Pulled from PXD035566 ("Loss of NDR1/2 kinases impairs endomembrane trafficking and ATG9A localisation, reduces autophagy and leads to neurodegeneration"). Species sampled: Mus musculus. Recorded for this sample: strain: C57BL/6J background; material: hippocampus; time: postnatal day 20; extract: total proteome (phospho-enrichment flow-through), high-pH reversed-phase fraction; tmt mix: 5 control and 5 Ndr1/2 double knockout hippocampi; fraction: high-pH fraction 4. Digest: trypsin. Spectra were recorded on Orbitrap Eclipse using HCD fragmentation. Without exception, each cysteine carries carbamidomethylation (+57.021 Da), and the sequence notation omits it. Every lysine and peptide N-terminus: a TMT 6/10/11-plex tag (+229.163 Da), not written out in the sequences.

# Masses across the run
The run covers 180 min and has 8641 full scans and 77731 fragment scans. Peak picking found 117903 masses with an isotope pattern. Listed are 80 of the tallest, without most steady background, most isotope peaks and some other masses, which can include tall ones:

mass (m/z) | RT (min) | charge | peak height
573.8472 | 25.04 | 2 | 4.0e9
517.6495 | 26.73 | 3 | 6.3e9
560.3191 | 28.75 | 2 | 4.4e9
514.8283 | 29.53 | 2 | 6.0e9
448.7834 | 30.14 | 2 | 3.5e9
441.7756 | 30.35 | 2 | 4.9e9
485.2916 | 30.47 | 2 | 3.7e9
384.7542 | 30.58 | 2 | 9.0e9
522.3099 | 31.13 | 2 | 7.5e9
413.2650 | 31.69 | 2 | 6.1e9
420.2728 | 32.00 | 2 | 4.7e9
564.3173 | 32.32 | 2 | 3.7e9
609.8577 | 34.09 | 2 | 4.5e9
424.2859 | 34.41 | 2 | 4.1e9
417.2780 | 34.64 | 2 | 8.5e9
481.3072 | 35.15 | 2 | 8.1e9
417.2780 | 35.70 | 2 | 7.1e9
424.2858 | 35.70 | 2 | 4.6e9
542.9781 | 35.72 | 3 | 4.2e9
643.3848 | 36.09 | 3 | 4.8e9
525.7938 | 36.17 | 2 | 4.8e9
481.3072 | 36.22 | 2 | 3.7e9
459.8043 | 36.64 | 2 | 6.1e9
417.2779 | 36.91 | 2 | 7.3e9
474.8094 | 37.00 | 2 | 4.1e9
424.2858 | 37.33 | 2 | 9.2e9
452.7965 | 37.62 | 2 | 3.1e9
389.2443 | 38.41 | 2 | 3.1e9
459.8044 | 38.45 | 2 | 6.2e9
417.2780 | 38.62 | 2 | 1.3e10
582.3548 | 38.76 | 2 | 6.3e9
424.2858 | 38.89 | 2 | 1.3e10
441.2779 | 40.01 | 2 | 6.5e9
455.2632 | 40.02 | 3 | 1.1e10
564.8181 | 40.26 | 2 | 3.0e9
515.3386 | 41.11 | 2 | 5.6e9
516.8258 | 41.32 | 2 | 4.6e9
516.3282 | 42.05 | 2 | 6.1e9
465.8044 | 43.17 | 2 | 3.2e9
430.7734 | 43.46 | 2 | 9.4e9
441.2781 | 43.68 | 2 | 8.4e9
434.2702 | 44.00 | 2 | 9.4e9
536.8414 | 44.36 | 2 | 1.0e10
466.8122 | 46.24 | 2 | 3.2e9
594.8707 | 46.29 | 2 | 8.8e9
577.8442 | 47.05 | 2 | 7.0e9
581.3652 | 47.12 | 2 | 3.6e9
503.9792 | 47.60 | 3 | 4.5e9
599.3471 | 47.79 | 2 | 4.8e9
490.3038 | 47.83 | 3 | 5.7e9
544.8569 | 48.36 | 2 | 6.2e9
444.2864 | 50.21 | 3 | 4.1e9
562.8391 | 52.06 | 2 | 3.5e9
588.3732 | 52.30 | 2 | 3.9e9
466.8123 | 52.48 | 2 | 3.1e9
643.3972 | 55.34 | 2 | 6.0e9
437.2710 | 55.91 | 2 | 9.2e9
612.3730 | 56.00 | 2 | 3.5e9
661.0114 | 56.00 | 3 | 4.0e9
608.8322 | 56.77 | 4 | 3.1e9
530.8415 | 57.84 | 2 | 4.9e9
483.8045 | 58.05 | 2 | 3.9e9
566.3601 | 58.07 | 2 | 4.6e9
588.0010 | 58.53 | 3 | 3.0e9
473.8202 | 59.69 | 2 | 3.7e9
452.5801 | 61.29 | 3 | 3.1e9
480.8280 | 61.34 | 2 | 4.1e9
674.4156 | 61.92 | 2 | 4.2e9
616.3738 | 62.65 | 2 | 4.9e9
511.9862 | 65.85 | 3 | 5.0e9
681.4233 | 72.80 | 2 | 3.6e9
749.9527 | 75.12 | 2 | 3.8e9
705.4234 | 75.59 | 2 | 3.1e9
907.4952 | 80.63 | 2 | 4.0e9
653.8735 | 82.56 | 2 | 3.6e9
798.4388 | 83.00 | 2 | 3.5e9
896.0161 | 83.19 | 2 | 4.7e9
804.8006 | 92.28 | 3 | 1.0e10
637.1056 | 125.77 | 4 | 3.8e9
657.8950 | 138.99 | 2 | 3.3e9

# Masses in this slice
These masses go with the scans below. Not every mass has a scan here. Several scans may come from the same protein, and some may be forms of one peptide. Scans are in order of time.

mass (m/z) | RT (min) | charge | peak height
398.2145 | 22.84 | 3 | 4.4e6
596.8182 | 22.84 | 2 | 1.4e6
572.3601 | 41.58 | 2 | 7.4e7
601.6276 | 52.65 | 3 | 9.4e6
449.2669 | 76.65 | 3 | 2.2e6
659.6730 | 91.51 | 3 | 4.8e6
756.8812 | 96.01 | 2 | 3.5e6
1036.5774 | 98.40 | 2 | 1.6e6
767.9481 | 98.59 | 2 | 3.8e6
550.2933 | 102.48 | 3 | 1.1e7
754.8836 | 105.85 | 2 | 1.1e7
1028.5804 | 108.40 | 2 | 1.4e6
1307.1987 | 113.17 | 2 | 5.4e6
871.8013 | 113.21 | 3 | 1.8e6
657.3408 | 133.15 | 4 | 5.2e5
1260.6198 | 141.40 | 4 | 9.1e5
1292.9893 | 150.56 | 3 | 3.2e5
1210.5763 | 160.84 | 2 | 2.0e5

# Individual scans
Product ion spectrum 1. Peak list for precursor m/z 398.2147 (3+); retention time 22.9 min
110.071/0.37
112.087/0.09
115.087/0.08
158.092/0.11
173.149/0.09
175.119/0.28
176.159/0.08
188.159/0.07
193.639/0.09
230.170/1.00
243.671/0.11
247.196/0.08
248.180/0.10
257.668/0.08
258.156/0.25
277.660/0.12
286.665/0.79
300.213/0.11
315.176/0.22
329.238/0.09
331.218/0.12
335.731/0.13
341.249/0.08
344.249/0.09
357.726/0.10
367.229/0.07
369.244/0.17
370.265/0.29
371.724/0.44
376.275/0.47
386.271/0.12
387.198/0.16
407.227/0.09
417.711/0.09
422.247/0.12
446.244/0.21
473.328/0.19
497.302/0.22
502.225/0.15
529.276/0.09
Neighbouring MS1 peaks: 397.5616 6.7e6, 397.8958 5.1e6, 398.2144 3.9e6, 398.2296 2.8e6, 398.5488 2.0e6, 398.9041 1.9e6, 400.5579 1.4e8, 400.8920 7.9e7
Possible peptides:
  RQLDEM[+15.9949]R, very likely
Protein: Phosphatidylinositol transfer protein alpha isoform (Pitpna, P53810)
Fragment ions: 112.087 imm. R-17, 158.092 y1-17, 175.119 y1, 193.639 b1^2, 230.170 whole tag, 257.668 b2^2, 258.156 y2-64, 371.724 b4^2, 386.271 b1, 387.198 y3-64, 497.302 b2-17, 502.225 y4-64

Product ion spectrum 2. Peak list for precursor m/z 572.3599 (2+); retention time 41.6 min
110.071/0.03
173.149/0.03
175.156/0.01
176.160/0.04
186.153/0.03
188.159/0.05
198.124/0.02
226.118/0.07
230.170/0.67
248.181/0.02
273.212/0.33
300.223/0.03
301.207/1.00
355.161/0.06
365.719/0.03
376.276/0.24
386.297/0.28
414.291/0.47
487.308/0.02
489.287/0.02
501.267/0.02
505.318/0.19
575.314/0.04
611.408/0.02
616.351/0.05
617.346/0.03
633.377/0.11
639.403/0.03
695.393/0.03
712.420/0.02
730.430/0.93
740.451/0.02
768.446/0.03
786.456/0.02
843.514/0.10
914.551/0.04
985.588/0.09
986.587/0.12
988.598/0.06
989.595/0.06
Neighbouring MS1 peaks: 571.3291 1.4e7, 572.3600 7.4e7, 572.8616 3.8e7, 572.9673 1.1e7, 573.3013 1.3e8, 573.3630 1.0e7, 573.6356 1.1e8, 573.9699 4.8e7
Possible peptides:
  ALPAGEK, long shot
  LAPAGEK, long shot
These differ by one swap of neighbours.
Fragment ions (best match): 226.118 int(PAG), 230.170 whole tag, 273.212 a1, 301.207 b1, 355.161 int(PAGE), 365.719 y5^2, 376.276 y1, 386.297 a2, 414.291 b2, 487.308 y2-18, 505.318 y2, 611.408 a5, 616.351 y4-17, 633.377 y4, 639.403 b5, 712.420 y5-18, 730.430 y5, 740.451 a6, 768.446 b6, 843.514 y6

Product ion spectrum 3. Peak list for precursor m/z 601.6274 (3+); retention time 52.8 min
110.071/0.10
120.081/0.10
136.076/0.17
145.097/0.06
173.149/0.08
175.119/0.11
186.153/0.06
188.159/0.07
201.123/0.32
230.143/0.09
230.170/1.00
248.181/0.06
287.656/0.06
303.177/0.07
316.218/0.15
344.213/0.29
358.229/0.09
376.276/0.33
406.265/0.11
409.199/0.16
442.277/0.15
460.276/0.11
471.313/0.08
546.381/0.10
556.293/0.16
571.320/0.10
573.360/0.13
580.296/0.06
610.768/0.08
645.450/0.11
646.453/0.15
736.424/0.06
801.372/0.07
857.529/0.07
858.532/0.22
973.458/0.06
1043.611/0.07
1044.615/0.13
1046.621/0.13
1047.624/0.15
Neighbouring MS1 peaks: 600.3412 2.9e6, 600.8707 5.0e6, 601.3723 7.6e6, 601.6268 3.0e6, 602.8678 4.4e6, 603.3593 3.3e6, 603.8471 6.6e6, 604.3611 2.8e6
Possible peptides:
  M[+15.9949]FLYADNEDRAGR, very likely
Protein: Vacuolar protein sorting-associated protein VTA1 homolog (Vta1, Q9CR26)
Fragment ions: 120.081 imm. F, 136.076 imm. Y, 175.119 y1, 230.143 y4^2, 230.170 whole tag, 287.656 y5^2, 303.177 y3, 409.199 y7^2, 460.276 b2-64, 556.293 y5-18, 573.360 b3-64, 580.296 parent-64^3, 736.424 b4-64

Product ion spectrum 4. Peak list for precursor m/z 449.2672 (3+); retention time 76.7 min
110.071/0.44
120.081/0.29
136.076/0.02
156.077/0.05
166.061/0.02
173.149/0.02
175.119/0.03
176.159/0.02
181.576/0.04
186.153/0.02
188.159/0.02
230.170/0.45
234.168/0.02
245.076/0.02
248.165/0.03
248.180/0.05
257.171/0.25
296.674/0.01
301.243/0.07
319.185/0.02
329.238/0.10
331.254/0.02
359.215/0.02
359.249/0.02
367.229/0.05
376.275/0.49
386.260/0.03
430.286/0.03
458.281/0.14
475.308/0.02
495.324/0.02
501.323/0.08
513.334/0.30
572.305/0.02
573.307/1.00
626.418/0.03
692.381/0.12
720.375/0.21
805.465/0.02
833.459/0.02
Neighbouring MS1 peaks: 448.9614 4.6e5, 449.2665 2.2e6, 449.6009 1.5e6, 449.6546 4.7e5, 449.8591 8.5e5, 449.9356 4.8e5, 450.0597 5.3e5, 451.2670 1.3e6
Possible peptides:
  VEN[+0.9840]FIHK, near certain
Protein: Phosphatidylinositol transfer protein alpha isoform (Pitpna, P53810)
Fragment ions: 110.071 imm. H, 120.081 imm. F, 230.170 whole tag, 245.076 int(EN[+0.9840]), 257.171 y2^2, 301.243 a1, 329.238 b1, 359.249 y1-17, 376.275 y1, 430.286 a2, 458.281 b2, 495.324 y2-18, 513.334 y2, 573.307 b3, 626.418 y3, 692.381 a4, 720.375 b4, 805.465 a5, 833.459 b5

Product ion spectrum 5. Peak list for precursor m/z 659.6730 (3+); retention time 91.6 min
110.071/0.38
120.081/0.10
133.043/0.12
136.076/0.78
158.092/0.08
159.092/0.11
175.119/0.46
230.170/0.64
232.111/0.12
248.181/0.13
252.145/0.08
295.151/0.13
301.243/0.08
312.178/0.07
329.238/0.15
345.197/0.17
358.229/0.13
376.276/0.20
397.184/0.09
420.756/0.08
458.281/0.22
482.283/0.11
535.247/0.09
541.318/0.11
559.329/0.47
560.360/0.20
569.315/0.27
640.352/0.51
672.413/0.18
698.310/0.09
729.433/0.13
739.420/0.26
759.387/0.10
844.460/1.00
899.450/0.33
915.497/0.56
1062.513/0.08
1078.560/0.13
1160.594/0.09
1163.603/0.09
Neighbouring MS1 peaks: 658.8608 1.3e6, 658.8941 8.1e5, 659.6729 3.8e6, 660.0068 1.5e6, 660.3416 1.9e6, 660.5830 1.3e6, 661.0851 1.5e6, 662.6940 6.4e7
Possible peptides:
  VETIGDAYCVASGLHR, near certain
Protein: Guanylate cyclase soluble subunit alpha-2 (Gucy1a2, F8VQK3)
Fragment ions: 110.071 imm. H, 133.043 imm. C(cam), 136.076 imm. Y, 158.092 y1-17, 175.119 y1, 230.170 whole tag, 295.151 y2-17, 301.243 a1, 312.178 y2, 329.238 b1, 458.281 b2, 482.283 y4, 541.318 b3-18, 559.329 b3, 569.315 y5, 640.352 y6, 672.413 b4, 729.433 b5, 739.420 y7, 844.460 b6, 899.450 y8, 915.497 b7, 1062.513 y9, 1078.560 b8

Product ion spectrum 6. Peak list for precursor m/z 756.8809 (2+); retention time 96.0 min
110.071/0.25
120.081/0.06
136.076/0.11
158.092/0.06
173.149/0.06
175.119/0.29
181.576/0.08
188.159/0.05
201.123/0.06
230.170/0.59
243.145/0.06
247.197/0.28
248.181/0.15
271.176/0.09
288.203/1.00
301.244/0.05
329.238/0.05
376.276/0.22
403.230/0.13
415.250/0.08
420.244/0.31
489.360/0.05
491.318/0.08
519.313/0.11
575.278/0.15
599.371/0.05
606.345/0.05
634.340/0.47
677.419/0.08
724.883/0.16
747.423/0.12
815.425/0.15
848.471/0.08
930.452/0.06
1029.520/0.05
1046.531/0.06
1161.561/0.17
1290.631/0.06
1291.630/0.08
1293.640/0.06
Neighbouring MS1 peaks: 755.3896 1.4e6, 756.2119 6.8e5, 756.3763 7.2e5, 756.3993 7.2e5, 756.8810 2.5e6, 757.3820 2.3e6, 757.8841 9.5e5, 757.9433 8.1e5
Possible peptides:
  W[+3.9949]VDLTM[+15.9949]DDIR, very likely
Protein: Phosphatidylinositol transfer protein alpha isoform (Pitpna, P53810)
Fragment ions: 158.092 y1-17, 175.119 y1, 230.170 whole tag, 271.176 y2-17, 288.203 y2, 403.230 y3, 420.244 b1, 491.318 a2, 519.313 b2, 606.345 a3, 634.340 b3, 724.883 parent-64^2, 747.423 b4, 815.425 y7-64, 848.471 b5, 930.452 y8-64, 1029.520 y9-64, 1046.531 b7-64, 1161.561 b8-64

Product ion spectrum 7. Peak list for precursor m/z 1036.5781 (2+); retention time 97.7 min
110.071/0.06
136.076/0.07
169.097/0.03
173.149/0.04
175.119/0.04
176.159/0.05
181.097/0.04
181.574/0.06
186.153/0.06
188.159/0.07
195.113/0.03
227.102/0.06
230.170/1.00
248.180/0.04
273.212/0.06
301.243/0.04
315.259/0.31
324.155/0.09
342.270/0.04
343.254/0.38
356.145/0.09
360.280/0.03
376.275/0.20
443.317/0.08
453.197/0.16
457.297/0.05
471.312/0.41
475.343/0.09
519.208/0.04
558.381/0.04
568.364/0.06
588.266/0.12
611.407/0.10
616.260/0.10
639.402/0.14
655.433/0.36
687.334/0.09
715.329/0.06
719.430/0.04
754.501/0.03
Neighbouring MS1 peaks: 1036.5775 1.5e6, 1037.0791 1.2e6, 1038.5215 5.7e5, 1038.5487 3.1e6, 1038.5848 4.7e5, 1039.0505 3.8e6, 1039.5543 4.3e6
Possible peptides:
  IQPAPPEEYVPM[+15.9949]VK, near certain
Protein: Focal adhesion kinase 1 (Ptk2, P34152)
Fragment ions: 136.076 imm. Y, 230.170 whole tag, 315.259 a1, 324.155 int(PPE), 343.254 b1, 356.145 int(PEE), 376.275 y1, 443.317 a2, 453.197 int(PPEE), 471.312 b2, 475.343 y2, 519.208 int(PEEY), 558.381 y3-64, 568.364 b3, 611.407 a4, 616.260 int(PPEEY), 639.402 b4, 655.433 y4-64, 715.329 int(PPEEYV), 719.430 y4, 754.501 y5-64

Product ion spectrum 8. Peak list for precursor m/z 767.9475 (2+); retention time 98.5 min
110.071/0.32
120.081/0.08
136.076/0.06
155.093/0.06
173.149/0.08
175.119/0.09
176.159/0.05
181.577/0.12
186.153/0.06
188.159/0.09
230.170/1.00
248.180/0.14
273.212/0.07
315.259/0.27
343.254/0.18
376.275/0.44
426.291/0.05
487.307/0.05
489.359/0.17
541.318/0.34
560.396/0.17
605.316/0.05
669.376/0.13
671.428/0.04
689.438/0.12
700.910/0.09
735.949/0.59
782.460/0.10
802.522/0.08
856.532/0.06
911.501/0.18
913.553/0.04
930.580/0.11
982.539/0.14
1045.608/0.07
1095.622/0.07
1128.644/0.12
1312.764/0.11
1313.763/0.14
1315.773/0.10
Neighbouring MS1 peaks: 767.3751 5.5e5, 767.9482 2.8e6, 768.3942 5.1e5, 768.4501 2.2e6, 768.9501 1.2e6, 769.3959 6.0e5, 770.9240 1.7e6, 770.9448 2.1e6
Possible peptides:
  LM[+15.9949]DQLEALK, near certain
Protein: Vacuolar protein sorting-associated protein VTA1 homolog (Vta1, Q9CR26)
Fragment ions: 230.170 whole tag, 315.259 a1, 343.254 b1, 376.275 y1, 426.291 b2-64, 489.359 y2, 541.318 b3-64, 560.396 y3, 605.316 b3, 669.376 b4-64, 671.428 y4-18, 689.438 y4, 735.949 parent-64^2, 782.460 b5-64, 802.522 y5, 911.501 b6-64, 913.553 y6-17, 930.580 y6, 982.539 b7-64, 1045.608 y7, 1095.622 b8-64, 1128.644 y8-64

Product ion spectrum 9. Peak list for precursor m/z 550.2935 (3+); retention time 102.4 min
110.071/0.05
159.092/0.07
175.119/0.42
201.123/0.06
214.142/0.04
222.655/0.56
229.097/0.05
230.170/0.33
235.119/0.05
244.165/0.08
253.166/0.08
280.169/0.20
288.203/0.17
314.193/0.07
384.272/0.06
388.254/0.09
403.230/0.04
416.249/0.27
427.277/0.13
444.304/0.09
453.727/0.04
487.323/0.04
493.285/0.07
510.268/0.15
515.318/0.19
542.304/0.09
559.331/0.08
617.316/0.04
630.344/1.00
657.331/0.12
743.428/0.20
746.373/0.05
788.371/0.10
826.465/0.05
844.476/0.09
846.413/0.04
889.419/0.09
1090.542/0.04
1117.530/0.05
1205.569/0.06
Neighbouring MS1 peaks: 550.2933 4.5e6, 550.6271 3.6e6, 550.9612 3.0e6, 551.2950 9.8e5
Possible peptides:
  WVDLTMDDIRR, near certain
Protein: Phosphatidylinositol transfer protein alpha isoform (Pitpna, P53810)
Fragment ions: 159.092 imm. W, 175.119 y1, 214.142 y3-17^2, 222.655 y3^2, 230.170 whole tag, 280.169 y4^2, 314.193 y2-17, 388.254 a1, 416.249 b1, 427.277 y3-17, 444.304 y3, 453.727 y7^2, 487.323 a2, 510.268 y8^2, 515.318 b2, 542.304 y4-17, 559.331 y4, 617.316 y10^2, 630.344 b3, 657.331 y5-17, 743.428 b4, 788.371 y6-17, 826.465 b5-18, 844.476 b5, 889.419 y7-17, 1090.542 b7, 1117.530 y9-17, 1205.569 b8

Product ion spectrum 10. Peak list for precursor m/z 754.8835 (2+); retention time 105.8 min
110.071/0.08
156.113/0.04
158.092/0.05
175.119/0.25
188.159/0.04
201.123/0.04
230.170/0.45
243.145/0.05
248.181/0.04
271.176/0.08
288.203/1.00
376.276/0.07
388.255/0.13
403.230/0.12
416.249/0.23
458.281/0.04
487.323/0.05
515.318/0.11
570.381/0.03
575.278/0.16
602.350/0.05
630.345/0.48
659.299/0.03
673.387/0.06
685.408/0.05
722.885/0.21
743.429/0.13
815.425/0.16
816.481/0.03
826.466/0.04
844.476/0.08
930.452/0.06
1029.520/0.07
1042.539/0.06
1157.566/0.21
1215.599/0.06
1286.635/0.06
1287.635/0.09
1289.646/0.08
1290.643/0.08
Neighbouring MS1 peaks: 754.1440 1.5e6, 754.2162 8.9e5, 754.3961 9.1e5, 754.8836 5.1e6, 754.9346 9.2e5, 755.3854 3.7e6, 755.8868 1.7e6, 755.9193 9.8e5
Against scan 6, the neutral mass is about 3.99 Da lighter. Shared peaks include that scan's y1, y2 and y3. Shifted by that mass: that scan's b1 to 416.249, b2 to 515.318, b3 to 630.345, b4 to 743.429, b5 to 844.476.
Possible peptides:
  WVDLTM[+15.9949]DDIR, near certain
Protein: Phosphatidylinositol transfer protein alpha isoform (Pitpna, P53810)
Fragment ions: 158.092 y1-17, 175.119 y1, 230.170 whole tag, 271.176 y2-17, 288.203 y2, 388.255 a1, 403.230 y3, 416.249 b1, 487.323 a2, 515.318 b2, 602.350 a3, 630.345 b3, 722.885 parent-64^2, 743.429 b4, 815.425 y7-64, 816.481 a5, 826.466 b5-18, 844.476 b5, 930.452 y8-64, 1029.520 y9-64, 1042.539 b7-64, 1157.566 b8-64

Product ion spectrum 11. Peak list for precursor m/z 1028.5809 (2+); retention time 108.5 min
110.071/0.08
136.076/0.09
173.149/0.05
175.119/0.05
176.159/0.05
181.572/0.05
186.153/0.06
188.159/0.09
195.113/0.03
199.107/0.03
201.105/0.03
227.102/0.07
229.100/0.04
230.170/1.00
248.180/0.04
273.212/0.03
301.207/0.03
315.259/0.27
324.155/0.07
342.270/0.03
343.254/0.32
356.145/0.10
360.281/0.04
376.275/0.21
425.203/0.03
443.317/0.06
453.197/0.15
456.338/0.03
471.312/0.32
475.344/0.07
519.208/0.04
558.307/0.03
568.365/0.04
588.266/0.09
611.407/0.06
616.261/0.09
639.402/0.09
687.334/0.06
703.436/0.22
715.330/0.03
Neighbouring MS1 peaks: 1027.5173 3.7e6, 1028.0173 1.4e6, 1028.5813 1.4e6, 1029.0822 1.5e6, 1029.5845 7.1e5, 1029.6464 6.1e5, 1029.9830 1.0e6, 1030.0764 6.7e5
Compared with scan 7, the neutral mass is about 15.99 Da lighter. Shared peaks include scan 7's b1, b2, b3, b4, y1 and y2. Shifted by that mass: scan 7's y4 to 703.436.
Possible peptides:
  IQPAPPEEYVPMVK, near certain
Protein: Focal adhesion kinase 1 (Ptk2, P34152)
Fragment ions: 136.076 imm. Y, 230.170 whole tag, 315.259 a1, 324.155 int(PPE), 343.254 b1, 356.145 int(PEE), 376.275 y1, 443.317 a2, 453.197 int(PPEE), 471.312 b2, 475.344 y2, 519.208 int(PEEY), 568.365 b3, 611.407 a4, 616.261 int(PPEEY), 639.402 b4, 703.436 y4, 715.330 int(PPEEYV)

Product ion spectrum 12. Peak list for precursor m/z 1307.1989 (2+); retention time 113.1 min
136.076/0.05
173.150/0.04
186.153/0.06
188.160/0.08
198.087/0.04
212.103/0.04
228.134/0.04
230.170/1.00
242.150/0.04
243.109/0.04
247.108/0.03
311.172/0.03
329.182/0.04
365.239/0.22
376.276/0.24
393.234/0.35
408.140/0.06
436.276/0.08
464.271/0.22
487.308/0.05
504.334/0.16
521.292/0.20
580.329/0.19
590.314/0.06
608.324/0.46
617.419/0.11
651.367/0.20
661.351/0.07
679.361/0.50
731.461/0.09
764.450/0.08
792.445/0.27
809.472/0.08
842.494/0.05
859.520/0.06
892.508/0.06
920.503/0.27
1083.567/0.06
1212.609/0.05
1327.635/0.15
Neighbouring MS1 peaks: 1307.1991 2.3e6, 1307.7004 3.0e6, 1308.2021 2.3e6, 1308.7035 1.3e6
Possible peptides:
  YAGSALQYEDVGTAVQNLQK, near certain
Protein: Vacuolar protein sorting-associated protein VTA1 homolog (Vta1, Q9CR26)
Fragment ions: 136.076 imm. Y, 228.134 int(VQ), 230.170 whole tag, 242.150 int(LQ), 243.109 int(QN), 329.182 int(GSAL), 365.239 a1, 376.276 y1, 393.234 b1, 408.140 int(YED), 436.276 a2, 464.271 b2, 487.308 y2-17, 504.334 y2, 521.292 b3, 580.329 a4, 590.314 b4-18, 608.324 b4, 617.419 y3, 651.367 a5, 661.351 b5-18, 679.361 b5, 731.461 y4, 764.450 a6, 792.445 b6, 842.494 y5-17, 859.520 y5, 892.508 a7, 920.503 b7, 1083.567 b8, 1212.609 b9, 1327.635 b10

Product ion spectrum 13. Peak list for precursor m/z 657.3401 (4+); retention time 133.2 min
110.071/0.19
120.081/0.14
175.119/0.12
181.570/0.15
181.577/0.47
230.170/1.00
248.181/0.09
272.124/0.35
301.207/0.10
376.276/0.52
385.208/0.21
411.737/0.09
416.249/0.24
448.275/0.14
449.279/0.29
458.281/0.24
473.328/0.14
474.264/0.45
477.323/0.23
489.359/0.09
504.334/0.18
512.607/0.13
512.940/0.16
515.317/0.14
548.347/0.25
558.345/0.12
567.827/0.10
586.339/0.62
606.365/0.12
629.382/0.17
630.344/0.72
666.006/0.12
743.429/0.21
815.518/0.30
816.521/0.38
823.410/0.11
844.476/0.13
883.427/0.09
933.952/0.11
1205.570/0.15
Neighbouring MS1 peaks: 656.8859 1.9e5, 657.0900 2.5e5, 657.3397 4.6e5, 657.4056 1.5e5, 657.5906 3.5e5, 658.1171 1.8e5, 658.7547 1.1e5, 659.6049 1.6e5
Possible peptides:
  WVDLTMDDIRRMEEETK selected as M+1, near certain
Protein: Phosphatidylinositol transfer protein alpha isoform (Pitpna, P53810)
Fragment ions: 230.170 whole tag, 376.276 y1, 416.249 b1, 474.264 y9^3, 477.323 y2, 512.607 y10^3, 512.940 y10^3 iso1, 515.317 b2, 606.365 y3, 630.344 b3, 666.006 y14^3, 743.429 b4, 844.476 b5, 1205.570 b8

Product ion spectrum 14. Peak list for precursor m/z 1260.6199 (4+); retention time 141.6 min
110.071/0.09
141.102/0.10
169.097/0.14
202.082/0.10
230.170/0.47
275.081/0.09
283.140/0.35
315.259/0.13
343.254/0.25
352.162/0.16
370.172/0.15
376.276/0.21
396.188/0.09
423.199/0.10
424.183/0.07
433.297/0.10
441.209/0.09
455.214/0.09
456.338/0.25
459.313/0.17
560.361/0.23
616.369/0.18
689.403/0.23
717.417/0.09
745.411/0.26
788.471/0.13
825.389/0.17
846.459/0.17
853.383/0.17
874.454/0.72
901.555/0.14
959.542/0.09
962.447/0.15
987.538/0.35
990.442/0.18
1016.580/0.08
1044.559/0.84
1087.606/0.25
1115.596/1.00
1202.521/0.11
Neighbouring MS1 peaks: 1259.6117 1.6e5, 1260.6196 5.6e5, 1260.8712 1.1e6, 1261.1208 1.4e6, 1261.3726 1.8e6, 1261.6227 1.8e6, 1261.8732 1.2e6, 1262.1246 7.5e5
Possible peptides: not identified

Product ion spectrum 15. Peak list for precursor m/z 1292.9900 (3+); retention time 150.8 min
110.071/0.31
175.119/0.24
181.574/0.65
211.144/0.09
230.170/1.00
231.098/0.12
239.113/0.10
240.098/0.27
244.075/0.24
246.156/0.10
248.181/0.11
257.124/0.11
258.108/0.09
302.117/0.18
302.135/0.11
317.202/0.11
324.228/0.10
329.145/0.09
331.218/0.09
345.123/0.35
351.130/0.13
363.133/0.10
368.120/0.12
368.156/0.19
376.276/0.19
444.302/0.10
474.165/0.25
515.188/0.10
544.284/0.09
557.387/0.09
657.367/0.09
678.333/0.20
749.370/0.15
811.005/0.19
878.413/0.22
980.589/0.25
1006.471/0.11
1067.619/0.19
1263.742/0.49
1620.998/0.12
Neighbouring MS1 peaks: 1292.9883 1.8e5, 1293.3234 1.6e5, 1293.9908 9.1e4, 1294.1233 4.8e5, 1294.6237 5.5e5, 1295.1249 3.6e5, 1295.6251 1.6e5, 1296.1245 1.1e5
Possible peptides: unassigned

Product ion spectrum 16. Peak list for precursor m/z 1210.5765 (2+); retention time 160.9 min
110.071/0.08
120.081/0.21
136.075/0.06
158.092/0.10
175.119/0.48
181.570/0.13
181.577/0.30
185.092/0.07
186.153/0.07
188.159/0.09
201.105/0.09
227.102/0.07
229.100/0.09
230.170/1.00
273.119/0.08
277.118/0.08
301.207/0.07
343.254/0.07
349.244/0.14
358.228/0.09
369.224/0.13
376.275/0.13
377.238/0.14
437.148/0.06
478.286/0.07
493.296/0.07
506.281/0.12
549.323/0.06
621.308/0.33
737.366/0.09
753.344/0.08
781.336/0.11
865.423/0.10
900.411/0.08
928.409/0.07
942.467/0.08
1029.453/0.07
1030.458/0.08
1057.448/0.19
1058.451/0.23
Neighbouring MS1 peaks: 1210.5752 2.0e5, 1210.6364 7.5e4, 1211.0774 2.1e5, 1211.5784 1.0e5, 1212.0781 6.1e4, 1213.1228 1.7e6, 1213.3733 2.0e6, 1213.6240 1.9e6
Possible peptides:
  FEDCFEIVSPMINATFDR, very likely
Protein: Guanylate cyclase soluble subunit alpha-2 (Gucy1a2, F8VQK3)
Fragment ions: 120.081 imm. F, 158.092 y1-17, 175.119 y1, 230.170 whole tag, 273.119 y2-17, 349.244 a1, 377.238 b1, 437.148 int(CFE), 478.286 a2, 506.281 b2, 621.308 b3, 753.344 a4, 781.336 b4, 900.411 a5, 928.409 b5, 1029.453 a6, 1030.458 a6 iso1, 1057.448 b6, 1058.451 b6 iso1

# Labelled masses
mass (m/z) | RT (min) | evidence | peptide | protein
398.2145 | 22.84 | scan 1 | RQLDEM[+15.9949]R | Pitpna
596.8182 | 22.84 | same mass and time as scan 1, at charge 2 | RQLDEM[+15.9949]R | Pitpna
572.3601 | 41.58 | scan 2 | ALPAGEK (only a guess) | -
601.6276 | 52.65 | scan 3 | M[+15.9949]FLYADNEDRAGR | Vta1
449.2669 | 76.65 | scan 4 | VEN[+0.9840]FIHK | Pitpna
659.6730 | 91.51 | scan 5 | VETIGDAYCVASGLHR | Gucy1a2
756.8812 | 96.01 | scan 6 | W[+3.9949]VDLTM[+15.9949]DDIR | Pitpna
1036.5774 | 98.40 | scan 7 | IQPAPPEEYVPM[+15.9949]VK | Ptk2
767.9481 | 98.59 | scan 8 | LM[+15.9949]DQLEALK | Vta1
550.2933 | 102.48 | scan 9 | WVDLTMDDIRR | Pitpna
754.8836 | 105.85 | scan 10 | WVDLTM[+15.9949]DDIR | Pitpna
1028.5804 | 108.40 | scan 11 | IQPAPPEEYVPMVK | Ptk2
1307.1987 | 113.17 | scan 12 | YAGSALQYEDVGTAVQNLQK | Vta1
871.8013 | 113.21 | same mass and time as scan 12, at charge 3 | YAGSALQYEDVGTAVQNLQK | Vta1
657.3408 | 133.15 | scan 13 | WVDLTMDDIRRMEEETK selected as M+1 | Pitpna
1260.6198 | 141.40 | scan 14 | unknown | -
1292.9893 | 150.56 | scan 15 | unknown | -
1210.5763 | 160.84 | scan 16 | FEDCFEIVSPMINATFDR | Gucy1a2

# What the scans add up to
- Scans 1, 4, 6, 9, 10 and 13: 5 peptides of Phosphatidylinositol transfer protein alpha isoform (Pitpna, P53810). These scans cover residues 210-216 and 236-259 of its 271 residues.
- Scans 3, 8 and 12: 3 peptides of Vacuolar protein sorting-associated protein VTA1 homolog (Vta1, Q9CR26). These scans cover residues 63-71, 97-109 and 280-299 of its 309 residues.
- Scans 5 and 16: 2 peptides of Guanylate cyclase soluble subunit alpha-2 (Gucy1a2, F8VQK3). These scans cover residues 358-375 and 563-578 of its 730 residues.